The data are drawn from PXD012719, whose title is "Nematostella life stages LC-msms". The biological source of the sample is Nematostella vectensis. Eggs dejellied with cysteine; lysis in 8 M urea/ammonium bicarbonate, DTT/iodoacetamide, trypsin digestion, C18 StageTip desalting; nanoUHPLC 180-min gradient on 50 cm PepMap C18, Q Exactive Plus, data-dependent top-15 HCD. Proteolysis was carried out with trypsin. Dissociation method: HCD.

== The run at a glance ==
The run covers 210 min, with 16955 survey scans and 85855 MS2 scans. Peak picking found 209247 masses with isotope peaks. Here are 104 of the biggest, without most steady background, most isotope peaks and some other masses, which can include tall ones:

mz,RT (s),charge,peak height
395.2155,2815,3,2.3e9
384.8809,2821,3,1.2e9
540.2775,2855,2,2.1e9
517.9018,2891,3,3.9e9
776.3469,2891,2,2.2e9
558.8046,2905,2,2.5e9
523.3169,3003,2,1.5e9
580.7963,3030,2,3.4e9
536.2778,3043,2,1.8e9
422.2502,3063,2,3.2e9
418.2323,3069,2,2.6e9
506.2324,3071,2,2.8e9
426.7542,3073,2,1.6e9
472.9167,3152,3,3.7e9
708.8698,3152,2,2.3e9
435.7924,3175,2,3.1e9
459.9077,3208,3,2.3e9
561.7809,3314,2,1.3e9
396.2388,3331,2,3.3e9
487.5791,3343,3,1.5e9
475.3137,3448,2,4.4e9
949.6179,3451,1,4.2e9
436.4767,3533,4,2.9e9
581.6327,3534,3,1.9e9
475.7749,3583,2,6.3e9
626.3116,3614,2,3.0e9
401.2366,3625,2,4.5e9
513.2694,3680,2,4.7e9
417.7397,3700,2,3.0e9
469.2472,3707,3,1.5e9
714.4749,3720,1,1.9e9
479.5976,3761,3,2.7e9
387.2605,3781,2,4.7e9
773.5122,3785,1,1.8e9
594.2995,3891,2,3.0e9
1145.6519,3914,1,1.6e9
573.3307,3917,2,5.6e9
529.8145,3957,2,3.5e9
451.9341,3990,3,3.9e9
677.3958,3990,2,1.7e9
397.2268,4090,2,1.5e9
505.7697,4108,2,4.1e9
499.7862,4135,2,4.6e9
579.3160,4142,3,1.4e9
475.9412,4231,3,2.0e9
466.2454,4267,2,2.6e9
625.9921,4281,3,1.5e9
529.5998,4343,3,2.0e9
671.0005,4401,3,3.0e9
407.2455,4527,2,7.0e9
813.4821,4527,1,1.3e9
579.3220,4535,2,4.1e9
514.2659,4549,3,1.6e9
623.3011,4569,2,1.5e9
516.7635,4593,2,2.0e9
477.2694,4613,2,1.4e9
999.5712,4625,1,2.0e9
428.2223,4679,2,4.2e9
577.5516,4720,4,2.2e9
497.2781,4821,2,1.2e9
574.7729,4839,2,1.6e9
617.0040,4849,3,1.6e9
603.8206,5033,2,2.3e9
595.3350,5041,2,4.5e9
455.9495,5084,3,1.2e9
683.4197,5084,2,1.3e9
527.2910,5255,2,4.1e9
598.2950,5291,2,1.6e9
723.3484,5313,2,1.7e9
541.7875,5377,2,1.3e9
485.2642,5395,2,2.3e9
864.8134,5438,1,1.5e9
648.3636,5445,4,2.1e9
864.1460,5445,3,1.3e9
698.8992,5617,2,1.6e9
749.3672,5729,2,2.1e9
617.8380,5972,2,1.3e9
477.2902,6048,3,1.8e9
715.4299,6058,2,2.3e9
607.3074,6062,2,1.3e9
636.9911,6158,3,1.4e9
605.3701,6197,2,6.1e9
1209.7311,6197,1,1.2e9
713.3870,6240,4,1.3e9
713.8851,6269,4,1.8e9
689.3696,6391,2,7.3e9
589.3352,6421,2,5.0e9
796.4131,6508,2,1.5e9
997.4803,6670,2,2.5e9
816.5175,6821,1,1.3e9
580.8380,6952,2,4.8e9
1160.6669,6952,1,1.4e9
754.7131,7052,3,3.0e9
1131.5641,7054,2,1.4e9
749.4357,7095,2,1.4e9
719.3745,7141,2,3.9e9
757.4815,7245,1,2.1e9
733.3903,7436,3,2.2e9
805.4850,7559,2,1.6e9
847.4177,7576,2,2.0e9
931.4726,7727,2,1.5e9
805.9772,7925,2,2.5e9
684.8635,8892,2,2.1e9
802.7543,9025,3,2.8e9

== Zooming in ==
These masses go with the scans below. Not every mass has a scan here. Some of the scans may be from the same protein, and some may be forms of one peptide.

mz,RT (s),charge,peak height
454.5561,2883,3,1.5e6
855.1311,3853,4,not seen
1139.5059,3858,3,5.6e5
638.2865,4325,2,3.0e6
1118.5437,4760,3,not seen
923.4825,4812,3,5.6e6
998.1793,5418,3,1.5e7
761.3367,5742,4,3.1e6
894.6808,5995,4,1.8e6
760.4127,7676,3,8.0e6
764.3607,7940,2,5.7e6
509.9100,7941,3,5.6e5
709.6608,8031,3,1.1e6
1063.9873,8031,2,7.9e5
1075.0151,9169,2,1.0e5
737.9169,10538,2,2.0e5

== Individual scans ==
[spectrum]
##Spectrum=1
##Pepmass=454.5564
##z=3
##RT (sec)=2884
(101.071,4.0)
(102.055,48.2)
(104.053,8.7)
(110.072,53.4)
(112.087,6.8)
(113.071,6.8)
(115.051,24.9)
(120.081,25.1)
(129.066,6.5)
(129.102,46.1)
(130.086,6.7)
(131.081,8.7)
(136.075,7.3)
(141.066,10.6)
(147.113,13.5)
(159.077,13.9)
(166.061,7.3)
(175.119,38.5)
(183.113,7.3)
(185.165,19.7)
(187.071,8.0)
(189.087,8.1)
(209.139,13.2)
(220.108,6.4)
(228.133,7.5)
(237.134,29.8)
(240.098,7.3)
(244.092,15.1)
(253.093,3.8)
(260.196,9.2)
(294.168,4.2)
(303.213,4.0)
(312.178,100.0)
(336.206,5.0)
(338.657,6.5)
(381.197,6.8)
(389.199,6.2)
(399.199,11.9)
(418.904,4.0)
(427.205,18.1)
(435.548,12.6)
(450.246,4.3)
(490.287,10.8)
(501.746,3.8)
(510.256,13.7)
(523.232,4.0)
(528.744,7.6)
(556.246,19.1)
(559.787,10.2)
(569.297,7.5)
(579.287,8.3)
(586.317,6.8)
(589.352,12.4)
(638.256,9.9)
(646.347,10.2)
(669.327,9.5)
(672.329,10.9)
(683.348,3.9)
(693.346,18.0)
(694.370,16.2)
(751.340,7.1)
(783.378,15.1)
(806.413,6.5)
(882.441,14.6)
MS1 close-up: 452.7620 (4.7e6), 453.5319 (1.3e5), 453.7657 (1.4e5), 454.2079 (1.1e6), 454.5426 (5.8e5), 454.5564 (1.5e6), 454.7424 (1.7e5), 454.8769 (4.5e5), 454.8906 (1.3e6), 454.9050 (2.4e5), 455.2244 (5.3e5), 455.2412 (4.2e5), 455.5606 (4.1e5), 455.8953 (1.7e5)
Annotated peaks: y2 at 312.178 | H immonium at 110.072 | E immonium at 102.055 | y1 at 175.119 | internal VH at 237.134 | b2 at 115.051 | y4 at 556.246 | y3 at 427.205 | y6 at 783.378 | b3 at 244.092 | y7 at 882.441 | internal GE-CO at 159.077 | y8^2 at 510.256 | internal VH-CO at 209.139 | y11^3 at 435.548 | y9^2 at 559.787 | y5 at 669.327 | b6 at 579.287 | internal GE at 187.071 | internal NL at 228.133 | R-NH3 immonium at 112.087 | b7-NH3^2 at 338.657 | b8 at 806.413 | internal VHVN at 450.246 | y2-H2O at 294.168 | internal DH at 253.093
Candidate: GGEVHVNLEDHR
Estimated probability: 0.99
Protein: NSFL1 cofactor p47 (NEMVEDRAFT_v1g113586, A7SCW2)

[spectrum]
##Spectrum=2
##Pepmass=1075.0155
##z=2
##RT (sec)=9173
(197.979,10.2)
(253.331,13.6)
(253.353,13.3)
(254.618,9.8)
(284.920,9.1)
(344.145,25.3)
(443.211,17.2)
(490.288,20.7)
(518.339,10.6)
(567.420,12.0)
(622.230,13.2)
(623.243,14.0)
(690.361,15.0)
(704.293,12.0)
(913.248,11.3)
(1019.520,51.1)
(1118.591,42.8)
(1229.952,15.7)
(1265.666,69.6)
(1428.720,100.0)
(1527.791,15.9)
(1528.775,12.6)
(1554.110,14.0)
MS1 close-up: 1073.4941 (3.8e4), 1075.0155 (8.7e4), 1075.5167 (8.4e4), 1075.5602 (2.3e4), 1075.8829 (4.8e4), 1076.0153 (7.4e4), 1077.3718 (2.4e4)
Annotated peaks: y12 at 1428.720 | y11 at 1265.666 | y9 at 1019.520 | y10 at 1118.591 | internal VDE at 344.145 | y4 at 490.288 | internal VDEV at 443.211 | y13 at 1527.791 | y6 at 690.361 | b5 at 622.230
Candidate: YDVDEVYFVSEIAETLEK
Estimated probability: 0.90
Protein: Xaa-Pro dipeptidase (NEMVEDRAFT_v1g236342, A7RHF5)

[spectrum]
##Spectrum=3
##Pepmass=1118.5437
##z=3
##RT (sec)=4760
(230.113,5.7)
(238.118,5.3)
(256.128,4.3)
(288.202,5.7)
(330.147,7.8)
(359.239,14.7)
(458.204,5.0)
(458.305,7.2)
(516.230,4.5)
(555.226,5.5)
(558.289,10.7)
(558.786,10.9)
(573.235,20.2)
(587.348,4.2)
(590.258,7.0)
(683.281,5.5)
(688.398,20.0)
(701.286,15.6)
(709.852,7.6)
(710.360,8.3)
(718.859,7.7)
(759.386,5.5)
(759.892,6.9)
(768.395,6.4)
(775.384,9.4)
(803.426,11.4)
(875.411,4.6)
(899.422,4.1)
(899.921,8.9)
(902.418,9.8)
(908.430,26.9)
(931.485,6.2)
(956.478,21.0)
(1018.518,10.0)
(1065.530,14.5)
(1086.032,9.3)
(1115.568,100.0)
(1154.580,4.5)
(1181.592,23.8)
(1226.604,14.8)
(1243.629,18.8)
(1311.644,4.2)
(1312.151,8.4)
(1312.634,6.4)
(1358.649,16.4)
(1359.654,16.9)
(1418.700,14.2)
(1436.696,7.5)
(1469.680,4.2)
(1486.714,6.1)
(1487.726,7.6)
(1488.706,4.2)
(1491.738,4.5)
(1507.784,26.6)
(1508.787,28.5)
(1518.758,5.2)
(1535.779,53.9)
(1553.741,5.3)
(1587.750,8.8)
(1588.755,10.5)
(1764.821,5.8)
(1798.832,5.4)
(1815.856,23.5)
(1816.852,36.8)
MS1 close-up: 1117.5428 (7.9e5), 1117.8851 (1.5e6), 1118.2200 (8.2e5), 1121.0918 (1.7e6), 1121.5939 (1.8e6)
Annotated peaks: y10 at 1115.568 | b16 at 1535.779 | y16 iso1 at 1816.852 | a16 iso1 at 1508.787 | y16^2 at 908.430 | a16 at 1507.784 | b12 at 1181.592 | y16 at 1815.856 | b10 at 956.478 | internal PMTQD at 573.235 | y6 at 688.398 | y11 at 1243.629 | y12 iso1 at 1359.654 | y12 at 1358.649 | internal PMTQDQ at 701.286 | y11-NH3 at 1226.604 | y3 at 359.239 | b15-H2O at 1418.700 | y7 at 803.426 | y10^2 iso1 at 558.786 | y10^2 at 558.289 | b31^2 at 1588.755 | y9 at 1018.518 | y16-NH3^2 at 899.921 | y14 at 1587.750 | y24^2 iso1 at 1312.151 | internal PMT at 330.147 | b15^2 at 718.859 | b15-H2O^2 at 709.852 | y13 iso1 at 1487.726 | b15 at 1436.696 | y4 at 458.305 | b16-H2O^2 iso1 at 759.892 | b16^2 at 768.395 | y8 at 931.485 | y13 at 1486.714 | y2 at 288.202 | internal TQ at 230.113 | b16-H2O^2 at 759.386 | y16-NH3 at 1798.832 | internal PGT-H2O at 238.118 | b16-NH3 at 1518.758 | internal PMTQ at 458.204 | b5 at 516.230 | internal PGT at 256.128 | y24^2 at 1311.644 | y5 at 587.348 | y13-NH3 at 1469.680 | y16-H2O^2 at 899.422
Candidate: LGDTEGGVARPQPGTVPMTQDQPSQDTEVALR as its M+3 isotope
Estimated probability: 0.98
Protein: NSFL1 cofactor p47 (NEMVEDRAFT_v1g113586, A7SCW2)

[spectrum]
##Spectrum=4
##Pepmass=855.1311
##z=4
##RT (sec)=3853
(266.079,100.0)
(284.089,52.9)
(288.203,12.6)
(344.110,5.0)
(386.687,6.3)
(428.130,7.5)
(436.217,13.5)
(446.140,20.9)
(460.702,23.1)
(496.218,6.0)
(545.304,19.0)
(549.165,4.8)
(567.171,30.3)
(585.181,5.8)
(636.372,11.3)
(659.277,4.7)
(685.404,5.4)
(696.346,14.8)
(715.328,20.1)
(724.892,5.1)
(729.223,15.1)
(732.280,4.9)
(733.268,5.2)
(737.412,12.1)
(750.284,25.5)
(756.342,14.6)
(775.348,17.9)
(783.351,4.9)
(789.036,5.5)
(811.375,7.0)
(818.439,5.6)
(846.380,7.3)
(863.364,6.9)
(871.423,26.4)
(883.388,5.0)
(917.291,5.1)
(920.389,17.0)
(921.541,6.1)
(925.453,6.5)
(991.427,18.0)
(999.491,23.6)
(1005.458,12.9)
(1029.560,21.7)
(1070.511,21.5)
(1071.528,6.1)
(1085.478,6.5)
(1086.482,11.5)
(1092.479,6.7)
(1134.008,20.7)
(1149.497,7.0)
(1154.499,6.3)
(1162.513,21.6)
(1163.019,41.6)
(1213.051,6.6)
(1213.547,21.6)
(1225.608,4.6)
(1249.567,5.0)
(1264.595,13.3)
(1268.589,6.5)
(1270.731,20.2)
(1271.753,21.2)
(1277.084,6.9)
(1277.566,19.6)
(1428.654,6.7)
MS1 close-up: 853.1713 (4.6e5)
Annotated peaks: y21^2 iso1 at 1163.019 | y7 at 871.423 | b6 at 750.284 | y9 at 999.491 | b8^2 at 460.702 | y21^2 at 1162.513 | y22^2 iso1 at 1213.547 | y10 at 1070.511 | y20^2 at 1134.008 | y4 at 545.304 | b9 at 991.427 | y21^3 at 775.348 | b8 at 920.389 | y20^3 at 756.342 | y7^2 at 436.217 | y12 at 1264.595 | y18^2 at 1005.458 | y2 at 288.203 | b11 at 1149.497 | y24^2 at 1277.084 | b7 at 863.364 | b10 at 1092.479 | y22^2 at 1213.051 | y19^2 at 1085.478 | y17^2 at 925.453 | b9^2 at 496.218 | b6-H2O at 732.280
Candidate: HTSYTC[Carbamidomethyl]IGATGPC[Carbamidomethyl]C[Carbamidomethyl]ATLHYGHAGAPNDQEIR as its M+2 isotope
Estimated probability: 0.99
Protein: Xaa-Pro dipeptidase (NEMVEDRAFT_v1g236342, A7RHF5)

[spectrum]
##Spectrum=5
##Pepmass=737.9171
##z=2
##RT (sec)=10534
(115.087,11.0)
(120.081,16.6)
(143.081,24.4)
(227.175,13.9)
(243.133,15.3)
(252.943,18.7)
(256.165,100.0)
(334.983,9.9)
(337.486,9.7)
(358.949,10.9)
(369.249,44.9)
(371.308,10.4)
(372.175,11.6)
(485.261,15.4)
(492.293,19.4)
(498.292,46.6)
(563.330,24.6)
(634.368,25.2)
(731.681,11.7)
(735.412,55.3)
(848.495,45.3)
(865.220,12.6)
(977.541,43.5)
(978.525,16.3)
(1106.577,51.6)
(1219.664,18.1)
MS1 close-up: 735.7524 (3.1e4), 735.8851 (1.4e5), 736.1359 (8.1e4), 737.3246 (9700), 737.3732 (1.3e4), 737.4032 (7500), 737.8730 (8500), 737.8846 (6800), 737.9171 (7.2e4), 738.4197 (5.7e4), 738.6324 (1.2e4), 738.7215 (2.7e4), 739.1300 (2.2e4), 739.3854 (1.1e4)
Annotated peaks: b2 at 256.165 | y7 at 735.412 | y10 at 1106.577 | b4 at 498.292 | y8 at 848.495 | b3 at 369.249 | y9 at 977.541 | y6 at 634.368 | y5 at 563.330 | b1 at 143.081 | y4 at 492.293 | y11 at 1219.664 | F immonium at 120.081 | internal ILEE at 485.261 | internal LE at 243.133 | internal IL at 227.175 | internal LEE at 372.175 | a1 at 115.087
Candidate: [Carbamyl]-VILEELTAAGFLR
Estimated probability: 0.90
Protein: Xaa-Pro dipeptidase (NEMVEDRAFT_v1g236342, A7RHF5)

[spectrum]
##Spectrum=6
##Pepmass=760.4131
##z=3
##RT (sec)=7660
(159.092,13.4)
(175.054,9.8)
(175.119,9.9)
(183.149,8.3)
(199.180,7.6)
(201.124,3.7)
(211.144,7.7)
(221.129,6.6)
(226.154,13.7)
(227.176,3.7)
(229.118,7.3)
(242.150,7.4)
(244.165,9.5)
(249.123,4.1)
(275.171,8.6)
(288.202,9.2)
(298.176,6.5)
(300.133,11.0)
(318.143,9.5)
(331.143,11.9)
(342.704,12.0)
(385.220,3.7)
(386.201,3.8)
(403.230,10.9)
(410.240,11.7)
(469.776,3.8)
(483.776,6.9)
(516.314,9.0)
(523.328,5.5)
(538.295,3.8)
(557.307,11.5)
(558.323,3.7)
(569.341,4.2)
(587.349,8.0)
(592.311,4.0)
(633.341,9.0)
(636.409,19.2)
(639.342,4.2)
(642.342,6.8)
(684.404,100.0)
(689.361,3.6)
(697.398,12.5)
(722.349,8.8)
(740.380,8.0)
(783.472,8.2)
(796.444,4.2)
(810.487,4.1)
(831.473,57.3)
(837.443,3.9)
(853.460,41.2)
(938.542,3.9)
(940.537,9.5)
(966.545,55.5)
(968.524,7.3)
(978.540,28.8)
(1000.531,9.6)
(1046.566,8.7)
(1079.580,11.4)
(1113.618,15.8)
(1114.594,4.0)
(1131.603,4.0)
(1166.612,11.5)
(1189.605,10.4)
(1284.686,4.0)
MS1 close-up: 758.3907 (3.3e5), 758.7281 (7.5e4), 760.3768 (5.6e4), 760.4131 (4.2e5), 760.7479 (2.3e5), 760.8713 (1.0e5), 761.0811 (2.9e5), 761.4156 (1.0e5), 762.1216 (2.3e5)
Annotated peaks: y7 at 684.404 | y8 at 831.473 | b9 at 966.545 | b8 at 853.460 | y9 at 978.540 | internal PKPSLI at 636.409 | b10 at 1113.618 | internal PK at 226.154 | y7^2 at 342.704 | b3 at 331.143 | internal PKPS at 410.240 | y11 at 1166.612 | b10^2 at 557.307 | y10 at 1079.580 | y4 at 403.230 | y5 at 516.314 | y3 at 275.171 | y6 at 587.349 | b7 at 740.380 | internal LI-CO at 199.180 | internal LQ at 242.150 | b9^2 at 483.776 | b12-H2O^2 at 642.342 | internal TF-CO at 221.129 | internal PSL at 298.176 | internal TF at 249.123 | b11-NH3^2 at 592.311 | y4-NH3 at 386.201 | internal PALQGA at 538.295 | internal LI at 227.176 | y2-NH3 at 201.124 | y4-H2O at 385.220
Candidate: IGC[Carbamidomethyl]PKPSLIFSTFFPALQGAK
Estimated probability: 0.99
Protein: Tryptophan--tRNA ligase, cytoplasmic (NEMVEDRAFT_v1g217048, A7ST23)

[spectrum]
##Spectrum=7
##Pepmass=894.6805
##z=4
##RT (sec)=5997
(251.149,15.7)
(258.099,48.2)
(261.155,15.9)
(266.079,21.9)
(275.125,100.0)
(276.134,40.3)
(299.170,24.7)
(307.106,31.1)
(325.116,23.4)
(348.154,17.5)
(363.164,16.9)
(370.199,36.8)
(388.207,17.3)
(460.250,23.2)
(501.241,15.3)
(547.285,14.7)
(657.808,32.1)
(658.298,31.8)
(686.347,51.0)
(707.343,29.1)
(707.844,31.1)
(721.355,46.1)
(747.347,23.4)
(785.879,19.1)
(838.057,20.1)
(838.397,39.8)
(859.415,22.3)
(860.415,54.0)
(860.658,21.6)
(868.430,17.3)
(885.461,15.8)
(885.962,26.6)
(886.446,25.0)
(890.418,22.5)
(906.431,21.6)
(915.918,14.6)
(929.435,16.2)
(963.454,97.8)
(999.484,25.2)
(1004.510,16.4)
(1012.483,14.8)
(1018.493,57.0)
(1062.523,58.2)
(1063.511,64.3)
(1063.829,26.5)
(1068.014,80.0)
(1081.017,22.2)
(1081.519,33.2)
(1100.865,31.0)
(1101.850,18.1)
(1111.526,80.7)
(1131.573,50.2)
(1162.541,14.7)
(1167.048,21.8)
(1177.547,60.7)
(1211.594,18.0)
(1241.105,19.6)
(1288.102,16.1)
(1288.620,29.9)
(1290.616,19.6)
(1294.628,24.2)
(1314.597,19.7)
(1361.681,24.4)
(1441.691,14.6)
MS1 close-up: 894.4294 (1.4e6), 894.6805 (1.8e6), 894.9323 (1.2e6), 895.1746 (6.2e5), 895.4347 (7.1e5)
Annotated peaks: b2 at 275.125 | y9 at 963.454 | y11 at 1177.547 | y10 at 1062.523 | y6 at 686.347 | b22^3 iso1 at 838.397 | b3-H2O at 370.199 | b19^2 iso1 at 1081.519 | y12^2 at 657.808 | y13^2 iso1 at 707.844 | y13^2 at 707.343 | b8 at 999.484 | y4 at 460.250 | b19^2 at 1081.017 | y8 at 906.431 | b22^3 at 838.057 | y12 at 1314.597 | b11 at 1290.616 | b3 at 388.207 | b16-H2O^2 at 929.435 | y24^2 at 1288.102 | y22-NH3^2 at 1162.541
Candidate: HHIGYLFMPHGLGHFMGIDVHDVGGYPEGVER as its M+2 isotope
Estimated probability: 0.90
Protein: Xaa-Pro dipeptidase (NEMVEDRAFT_v1g236342, A7RHF5)

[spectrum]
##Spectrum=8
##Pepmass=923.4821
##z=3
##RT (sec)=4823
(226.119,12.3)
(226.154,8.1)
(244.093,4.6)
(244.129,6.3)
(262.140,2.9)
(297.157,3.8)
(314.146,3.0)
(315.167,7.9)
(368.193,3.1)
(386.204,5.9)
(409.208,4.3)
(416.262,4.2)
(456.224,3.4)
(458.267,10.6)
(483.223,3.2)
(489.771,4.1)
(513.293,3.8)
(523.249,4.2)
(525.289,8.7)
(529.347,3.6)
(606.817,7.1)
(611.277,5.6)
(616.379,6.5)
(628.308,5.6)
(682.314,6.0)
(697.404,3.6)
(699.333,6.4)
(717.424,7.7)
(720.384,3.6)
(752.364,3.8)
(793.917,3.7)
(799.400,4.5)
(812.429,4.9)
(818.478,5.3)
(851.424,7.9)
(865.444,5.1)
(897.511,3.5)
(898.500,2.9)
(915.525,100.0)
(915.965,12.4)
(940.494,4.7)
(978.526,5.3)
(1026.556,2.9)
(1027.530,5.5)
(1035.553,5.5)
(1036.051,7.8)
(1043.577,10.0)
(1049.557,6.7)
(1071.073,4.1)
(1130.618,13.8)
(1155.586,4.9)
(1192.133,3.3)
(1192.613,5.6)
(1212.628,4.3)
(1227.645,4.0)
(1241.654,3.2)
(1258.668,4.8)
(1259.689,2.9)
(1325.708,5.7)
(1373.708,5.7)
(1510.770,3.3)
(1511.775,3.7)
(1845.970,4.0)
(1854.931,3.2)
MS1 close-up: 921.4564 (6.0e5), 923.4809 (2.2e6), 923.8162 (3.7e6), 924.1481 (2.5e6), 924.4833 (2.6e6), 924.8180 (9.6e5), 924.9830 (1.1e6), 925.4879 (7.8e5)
Annotated peaks: y8 at 915.525 | y10 at 1130.618 | b3-H2O at 226.119 | y8^2 at 458.267 | y9 at 1043.577 | internal PK at 226.154 | b4 at 315.167 | y18^2 iso1 at 1036.051 | y6 at 717.424 | y5 at 616.379 | b3 at 244.129 | b8-NH3 at 682.314 | b5 at 386.204 | y12 at 1373.708 | b7 at 628.308 | b7-NH3 at 611.277 | y18^2 at 1035.553 | y7 at 818.478 | y17-NH3^2 at 978.526 | y15-H2O^2 at 865.444 | y11 at 1258.668 | internal DQ at 244.093 | y3 at 416.262 | y19^2 at 1071.073 | y22^2 at 1227.645 | y9-H2O^2 at 513.293 | b4-H2O at 297.157 | b15 iso1 at 1511.775 | y4 at 529.347 | internal PKPFNI at 697.404 | y8-H2O at 897.511 | y21^2 at 1192.133 | b15 at 1510.770 | y11-NH3 at 1241.654 | b6-NH3 at 483.223 | b5-H2O at 368.193 | internal ANQ at 314.146 | y9-NH3 at 1026.556 | y8-NH3 at 898.500
Candidate: ATAAANQAPKPFNIDQSQPTTSIQIR
Estimated probability: 0.99
Protein: NSFL1 cofactor p47 (NEMVEDRAFT_v1g113586, A7SCW2)

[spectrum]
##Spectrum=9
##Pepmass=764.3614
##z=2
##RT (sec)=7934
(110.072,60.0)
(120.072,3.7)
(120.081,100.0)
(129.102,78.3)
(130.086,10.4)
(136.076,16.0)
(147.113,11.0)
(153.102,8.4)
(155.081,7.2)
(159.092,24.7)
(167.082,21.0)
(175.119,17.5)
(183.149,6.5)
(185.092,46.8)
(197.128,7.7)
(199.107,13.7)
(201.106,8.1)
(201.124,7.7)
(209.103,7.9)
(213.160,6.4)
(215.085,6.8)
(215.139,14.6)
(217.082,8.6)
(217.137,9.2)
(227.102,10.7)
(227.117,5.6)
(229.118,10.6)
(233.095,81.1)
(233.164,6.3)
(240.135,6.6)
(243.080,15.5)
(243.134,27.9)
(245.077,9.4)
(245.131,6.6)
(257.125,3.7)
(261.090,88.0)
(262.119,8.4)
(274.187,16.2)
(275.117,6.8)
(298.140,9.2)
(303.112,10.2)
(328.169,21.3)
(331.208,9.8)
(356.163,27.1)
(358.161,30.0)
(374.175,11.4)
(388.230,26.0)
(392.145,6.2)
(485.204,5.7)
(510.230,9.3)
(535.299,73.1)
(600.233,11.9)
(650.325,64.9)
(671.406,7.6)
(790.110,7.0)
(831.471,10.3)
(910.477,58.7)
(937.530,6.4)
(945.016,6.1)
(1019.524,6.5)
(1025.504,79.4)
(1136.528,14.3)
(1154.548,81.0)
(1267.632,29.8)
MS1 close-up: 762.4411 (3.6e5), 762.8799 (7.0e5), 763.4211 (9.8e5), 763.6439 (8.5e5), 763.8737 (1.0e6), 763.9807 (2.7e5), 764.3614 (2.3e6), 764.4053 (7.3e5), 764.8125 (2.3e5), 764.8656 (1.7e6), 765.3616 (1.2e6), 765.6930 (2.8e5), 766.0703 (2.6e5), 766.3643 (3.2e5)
Annotated peaks: F immonium at 120.081 | b2 at 261.090 | a2 at 233.095 | y10 at 1154.548 | y9 at 1025.504 | y5 at 535.299 | y6 at 650.325 | y8 at 910.477 | internal IED at 358.161 | y11 at 1267.632 | internal IE at 243.134 | b3-H2O at 356.163 | y4 at 388.230 | y1 at 175.119 | y2 at 274.187 | b2-H2O at 243.080 | internal IE-CO at 215.139 | y10-H2O at 1136.528 | b5-H2O at 600.233 | b3 at 374.175 | internal LD at 229.118 | y3 at 331.208 | internal ED at 245.077 | internal MI-CO at 217.137 | internal ED-CO at 217.082 | internal FGG at 262.119 | internal LD-CO at 201.124 | internal MI at 245.131 | internal EDF at 392.145 | b4-H2O at 485.204
Candidate: EMIEDFLDFGGVR
Estimated probability: 0.99
Protein: Xaa-Pro dipeptidase (NEMVEDRAFT_v1g236342, A7RHF5)

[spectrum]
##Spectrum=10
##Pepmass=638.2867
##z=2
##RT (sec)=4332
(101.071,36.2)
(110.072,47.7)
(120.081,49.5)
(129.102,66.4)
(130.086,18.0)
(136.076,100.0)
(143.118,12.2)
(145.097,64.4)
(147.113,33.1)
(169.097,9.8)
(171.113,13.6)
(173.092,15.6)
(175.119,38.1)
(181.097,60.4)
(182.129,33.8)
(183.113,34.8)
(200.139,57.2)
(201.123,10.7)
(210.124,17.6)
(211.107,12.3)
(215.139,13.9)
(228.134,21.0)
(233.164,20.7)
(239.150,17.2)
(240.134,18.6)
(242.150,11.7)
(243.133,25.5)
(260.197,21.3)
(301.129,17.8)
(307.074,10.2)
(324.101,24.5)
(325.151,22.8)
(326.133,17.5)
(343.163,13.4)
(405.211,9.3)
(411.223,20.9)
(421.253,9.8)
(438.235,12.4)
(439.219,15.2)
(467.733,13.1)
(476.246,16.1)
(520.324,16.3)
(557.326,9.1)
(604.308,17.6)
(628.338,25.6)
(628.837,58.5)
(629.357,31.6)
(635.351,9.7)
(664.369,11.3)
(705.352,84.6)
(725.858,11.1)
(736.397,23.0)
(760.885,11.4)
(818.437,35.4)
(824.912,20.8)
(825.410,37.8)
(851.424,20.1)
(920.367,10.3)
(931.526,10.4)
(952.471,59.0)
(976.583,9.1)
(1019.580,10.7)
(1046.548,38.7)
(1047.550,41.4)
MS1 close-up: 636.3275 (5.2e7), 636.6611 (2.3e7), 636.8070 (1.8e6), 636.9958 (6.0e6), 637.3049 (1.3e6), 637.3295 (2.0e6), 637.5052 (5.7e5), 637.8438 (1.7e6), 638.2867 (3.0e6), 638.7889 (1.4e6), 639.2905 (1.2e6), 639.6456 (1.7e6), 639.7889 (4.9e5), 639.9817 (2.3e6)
Annotated peaks: Y immonium at 136.076 | y8 at 952.471 | F immonium at 120.081 | y1 at 175.119 | b2 at 324.101 | y6 at 736.397 | y7 at 851.424 | y4 at 520.324 | y8-H2O^2 at 467.733 | y3 at 421.253 | y5 at 635.351
Candidate: YC[Carbamidomethyl]TDTDVVFR
Estimated probability: 0.99
Protein: Xaa-Pro dipeptidase (NEMVEDRAFT_v1g236342, A7RHF5)

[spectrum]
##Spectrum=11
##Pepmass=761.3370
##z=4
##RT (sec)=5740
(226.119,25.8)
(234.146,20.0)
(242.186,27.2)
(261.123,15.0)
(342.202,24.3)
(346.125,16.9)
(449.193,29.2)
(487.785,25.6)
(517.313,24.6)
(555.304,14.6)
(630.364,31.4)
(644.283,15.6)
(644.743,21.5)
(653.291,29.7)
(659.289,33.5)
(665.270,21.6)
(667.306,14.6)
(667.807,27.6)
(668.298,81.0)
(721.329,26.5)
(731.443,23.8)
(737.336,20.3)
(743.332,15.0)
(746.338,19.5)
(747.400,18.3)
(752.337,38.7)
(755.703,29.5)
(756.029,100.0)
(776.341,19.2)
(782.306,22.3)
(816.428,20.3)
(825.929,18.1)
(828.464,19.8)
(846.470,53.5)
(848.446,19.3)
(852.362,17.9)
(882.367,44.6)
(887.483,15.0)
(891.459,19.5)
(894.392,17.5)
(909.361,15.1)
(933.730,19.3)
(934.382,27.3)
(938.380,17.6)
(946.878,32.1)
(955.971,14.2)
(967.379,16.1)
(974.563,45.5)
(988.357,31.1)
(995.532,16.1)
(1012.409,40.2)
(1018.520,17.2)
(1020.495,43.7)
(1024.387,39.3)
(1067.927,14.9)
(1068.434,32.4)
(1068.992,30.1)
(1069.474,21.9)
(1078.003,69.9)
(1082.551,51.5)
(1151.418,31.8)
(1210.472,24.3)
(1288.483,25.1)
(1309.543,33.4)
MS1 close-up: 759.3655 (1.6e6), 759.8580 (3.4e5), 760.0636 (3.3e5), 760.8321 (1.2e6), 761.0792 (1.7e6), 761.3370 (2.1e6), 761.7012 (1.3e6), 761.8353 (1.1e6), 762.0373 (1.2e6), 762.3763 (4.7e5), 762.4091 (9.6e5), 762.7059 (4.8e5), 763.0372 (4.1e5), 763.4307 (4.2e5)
Annotated peaks: y14^2 at 882.367 | y16^2 at 1012.409 | y17-NH3^2 iso1 at 1068.434 | y15^2 at 946.878 | y9 at 1151.418 | y8 at 988.357 | y4 at 449.193 | b2 at 242.186 | y10 at 1288.483 | y12^2 at 782.306 | y6 at 665.270 | y10^2 at 644.743 | y23^3 at 933.730 | y15-NH3^2 at 938.380 | y17-NH3^2 at 1067.927
Candidate: IKPGMSQFQMESLFQHYC[Carbamidomethyl]YSEGGC[Carbamidomethyl]R as its M+2 isotope
Estimated probability: 0.85
Protein: Xaa-Pro dipeptidase (NEMVEDRAFT_v1g236342, A7RHF5)

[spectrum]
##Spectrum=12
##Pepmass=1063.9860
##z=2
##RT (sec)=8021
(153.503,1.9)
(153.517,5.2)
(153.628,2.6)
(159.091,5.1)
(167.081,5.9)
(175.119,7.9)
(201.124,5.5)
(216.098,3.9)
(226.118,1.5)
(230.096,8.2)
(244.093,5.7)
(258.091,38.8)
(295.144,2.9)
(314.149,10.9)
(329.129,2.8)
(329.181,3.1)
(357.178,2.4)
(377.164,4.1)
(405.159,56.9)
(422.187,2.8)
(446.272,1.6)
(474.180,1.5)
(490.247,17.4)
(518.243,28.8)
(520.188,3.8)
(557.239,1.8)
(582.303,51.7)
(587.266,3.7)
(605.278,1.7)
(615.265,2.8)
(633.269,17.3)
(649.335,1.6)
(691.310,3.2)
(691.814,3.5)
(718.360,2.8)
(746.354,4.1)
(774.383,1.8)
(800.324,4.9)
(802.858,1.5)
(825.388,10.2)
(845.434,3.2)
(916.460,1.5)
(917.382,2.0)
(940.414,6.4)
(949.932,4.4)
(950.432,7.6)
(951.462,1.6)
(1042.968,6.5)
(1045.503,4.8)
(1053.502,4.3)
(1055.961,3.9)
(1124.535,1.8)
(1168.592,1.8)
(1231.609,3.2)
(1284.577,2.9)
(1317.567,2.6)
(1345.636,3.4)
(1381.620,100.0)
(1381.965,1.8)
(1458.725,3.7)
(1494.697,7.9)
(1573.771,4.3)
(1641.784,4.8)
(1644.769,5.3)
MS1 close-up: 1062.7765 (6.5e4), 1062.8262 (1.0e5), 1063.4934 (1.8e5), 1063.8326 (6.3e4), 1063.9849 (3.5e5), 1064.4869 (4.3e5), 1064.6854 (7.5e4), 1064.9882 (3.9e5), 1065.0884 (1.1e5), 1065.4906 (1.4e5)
Annotated peaks: y11 at 1381.620 | internal PC[Carbamidomethyl]F at 405.159 | y4 at 582.303 | internal PC[Carbamidomethyl] at 258.091 | y8-H2O^2 at 518.243 | b5 at 633.269 | y6 at 825.388 | internal PC[Carbamidomethyl]-CO at 230.096 | y1 at 175.119 | y12 at 1494.697 | y15^2 iso1 at 950.432 | y7 at 940.414 | internal DQ at 244.093 | a2 at 201.124 | y13 at 1641.784 | y15^2 at 949.932 | y8 at 1053.502 | b6 at 746.354 | internal DQ-CO at 216.098 | y11^2 iso1 at 691.814 | y11^2 at 691.310 | y10 at 1284.577 | internal PC[Carbamidomethyl]A at 329.129 | b5-H2O at 615.265 | a6 at 718.360 | internal IDQ at 357.178 | internal PC[Carbamidomethyl]AID at 557.239 | y9 at 1124.535 | a5 at 605.278
Candidate: DIPC[Carbamidomethyl]FIPC[Carbamidomethyl]AIDQDPYFR
Estimated probability: 0.99
Protein: Tryptophan--tRNA ligase, cytoplasmic (NEMVEDRAFT_v1g217048, A7ST23)

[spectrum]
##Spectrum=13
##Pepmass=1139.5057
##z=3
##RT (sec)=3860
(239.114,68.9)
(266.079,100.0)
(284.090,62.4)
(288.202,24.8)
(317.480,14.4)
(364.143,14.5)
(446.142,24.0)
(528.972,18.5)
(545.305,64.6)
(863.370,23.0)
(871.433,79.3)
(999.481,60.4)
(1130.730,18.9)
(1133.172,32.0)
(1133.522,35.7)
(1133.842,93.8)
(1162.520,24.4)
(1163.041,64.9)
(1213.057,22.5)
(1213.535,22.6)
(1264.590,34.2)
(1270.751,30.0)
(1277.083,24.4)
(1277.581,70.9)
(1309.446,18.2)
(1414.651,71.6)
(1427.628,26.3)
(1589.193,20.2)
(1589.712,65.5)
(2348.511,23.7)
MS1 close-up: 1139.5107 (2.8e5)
Annotated peaks: y7 at 871.433 | y24^2 iso1 at 1277.581 | b2 at 239.114 | y4 at 545.305 | y9 at 999.481 | y12 at 1264.590 | precursor-H2O^3 at 1133.172 | y2 at 288.202 | y24^2 at 1277.083 | y21^2 at 1162.520 | b7 at 863.370 | y22^2 at 1213.057 | y29^2 at 1589.193
Candidate: HTSYTC[Carbamidomethyl]IGATGPC[Carbamidomethyl]C[Carbamidomethyl]ATLHYGHAGAPNDQEIR as its M+1 isotope
Estimated probability: 0.90
Protein: Xaa-Pro dipeptidase (NEMVEDRAFT_v1g236342, A7RHF5)

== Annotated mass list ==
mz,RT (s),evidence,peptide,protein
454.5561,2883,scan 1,GGEVHVNLEDHR,NSFL1 cofactor p47 (A7SCW2)
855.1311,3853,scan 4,HTSYTC[Carbamidomethyl]IGATGPC[Carbamidomethyl]C[Carbamidomethyl]ATLHYGHAGAPNDQEIR as its M+2 isotope,Xaa-Pro dipeptidase (A7RHF5)
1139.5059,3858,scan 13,HTSYTC[Carbamidomethyl]IGATGPC[Carbamidomethyl]C[Carbamidomethyl]ATLHYGHAGAPNDQEIR as its M+1 isotope,Xaa-Pro dipeptidase (A7RHF5)
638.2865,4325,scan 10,YC[Carbamidomethyl]TDTDVVFR,Xaa-Pro dipeptidase (A7RHF5)
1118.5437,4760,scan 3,LGDTEGGVARPQPGTVPMTQDQPSQDTEVALR as its M+3 isotope,NSFL1 cofactor p47 (A7SCW2)
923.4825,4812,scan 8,ATAAANQAPKPFNIDQSQPTTSIQIR,NSFL1 cofactor p47 (A7SCW2)
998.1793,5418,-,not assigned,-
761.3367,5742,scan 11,IKPGMSQFQMESLFQHYC[Carbamidomethyl]YSEGGC[Carbamidomethyl]R as its M+2 isotope,Xaa-Pro dipeptidase (A7RHF5)
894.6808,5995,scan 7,HHIGYLFMPHGLGHFMGIDVHDVGGYPEGVER as its M+2 isotope,Xaa-Pro dipeptidase (A7RHF5)
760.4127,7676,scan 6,IGC[Carbamidomethyl]PKPSLIFSTFFPALQGAK,"Tryptophan--tRNA ligase, cytoplasmic (A7ST23)"
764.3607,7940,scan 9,EMIEDFLDFGGVR,Xaa-Pro dipeptidase (A7RHF5)
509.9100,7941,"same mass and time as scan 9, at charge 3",EMIEDFLDFGGVR,Xaa-Pro dipeptidase (A7RHF5)
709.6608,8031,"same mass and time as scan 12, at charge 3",DIPC[Carbamidomethyl]FIPC[Carbamidomethyl]AIDQDPYFR,"Tryptophan--tRNA ligase, cytoplasmic (A7ST23)"
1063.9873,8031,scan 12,DIPC[Carbamidomethyl]FIPC[Carbamidomethyl]AIDQDPYFR,"Tryptophan--tRNA ligase, cytoplasmic (A7ST23)"
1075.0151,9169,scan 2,YDVDEVYFVSEIAETLEK,Xaa-Pro dipeptidase (A7RHF5)
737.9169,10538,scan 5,[Carbamyl]-VILEELTAAGFLR,Xaa-Pro dipeptidase (A7RHF5)

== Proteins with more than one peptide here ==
- Scans 1, 3 and 8: 3 peptides of NSFL1 cofactor p47 (NEMVEDRAFT_v1g113586, A7SCW2). These scans cover residues 181-212, 255-266 and 303-328 of its 397 residues.
- Scans 2, 4, 5, 7, 9, 10, 11 and 13: 7 peptides of Xaa-Pro dipeptidase (NEMVEDRAFT_v1g236342, A7RHF5). These scans cover residues 57-66, 121-138, 213-268, 336-348, 357-388 and 438-450 of its 501 residues.
- Scans 6 and 12: 2 peptides of Tryptophan--tRNA ligase, cytoplasmic (NEMVEDRAFT_v1g217048, A7ST23). These scans cover residues 227-243 and 252-272 of its 399 residues.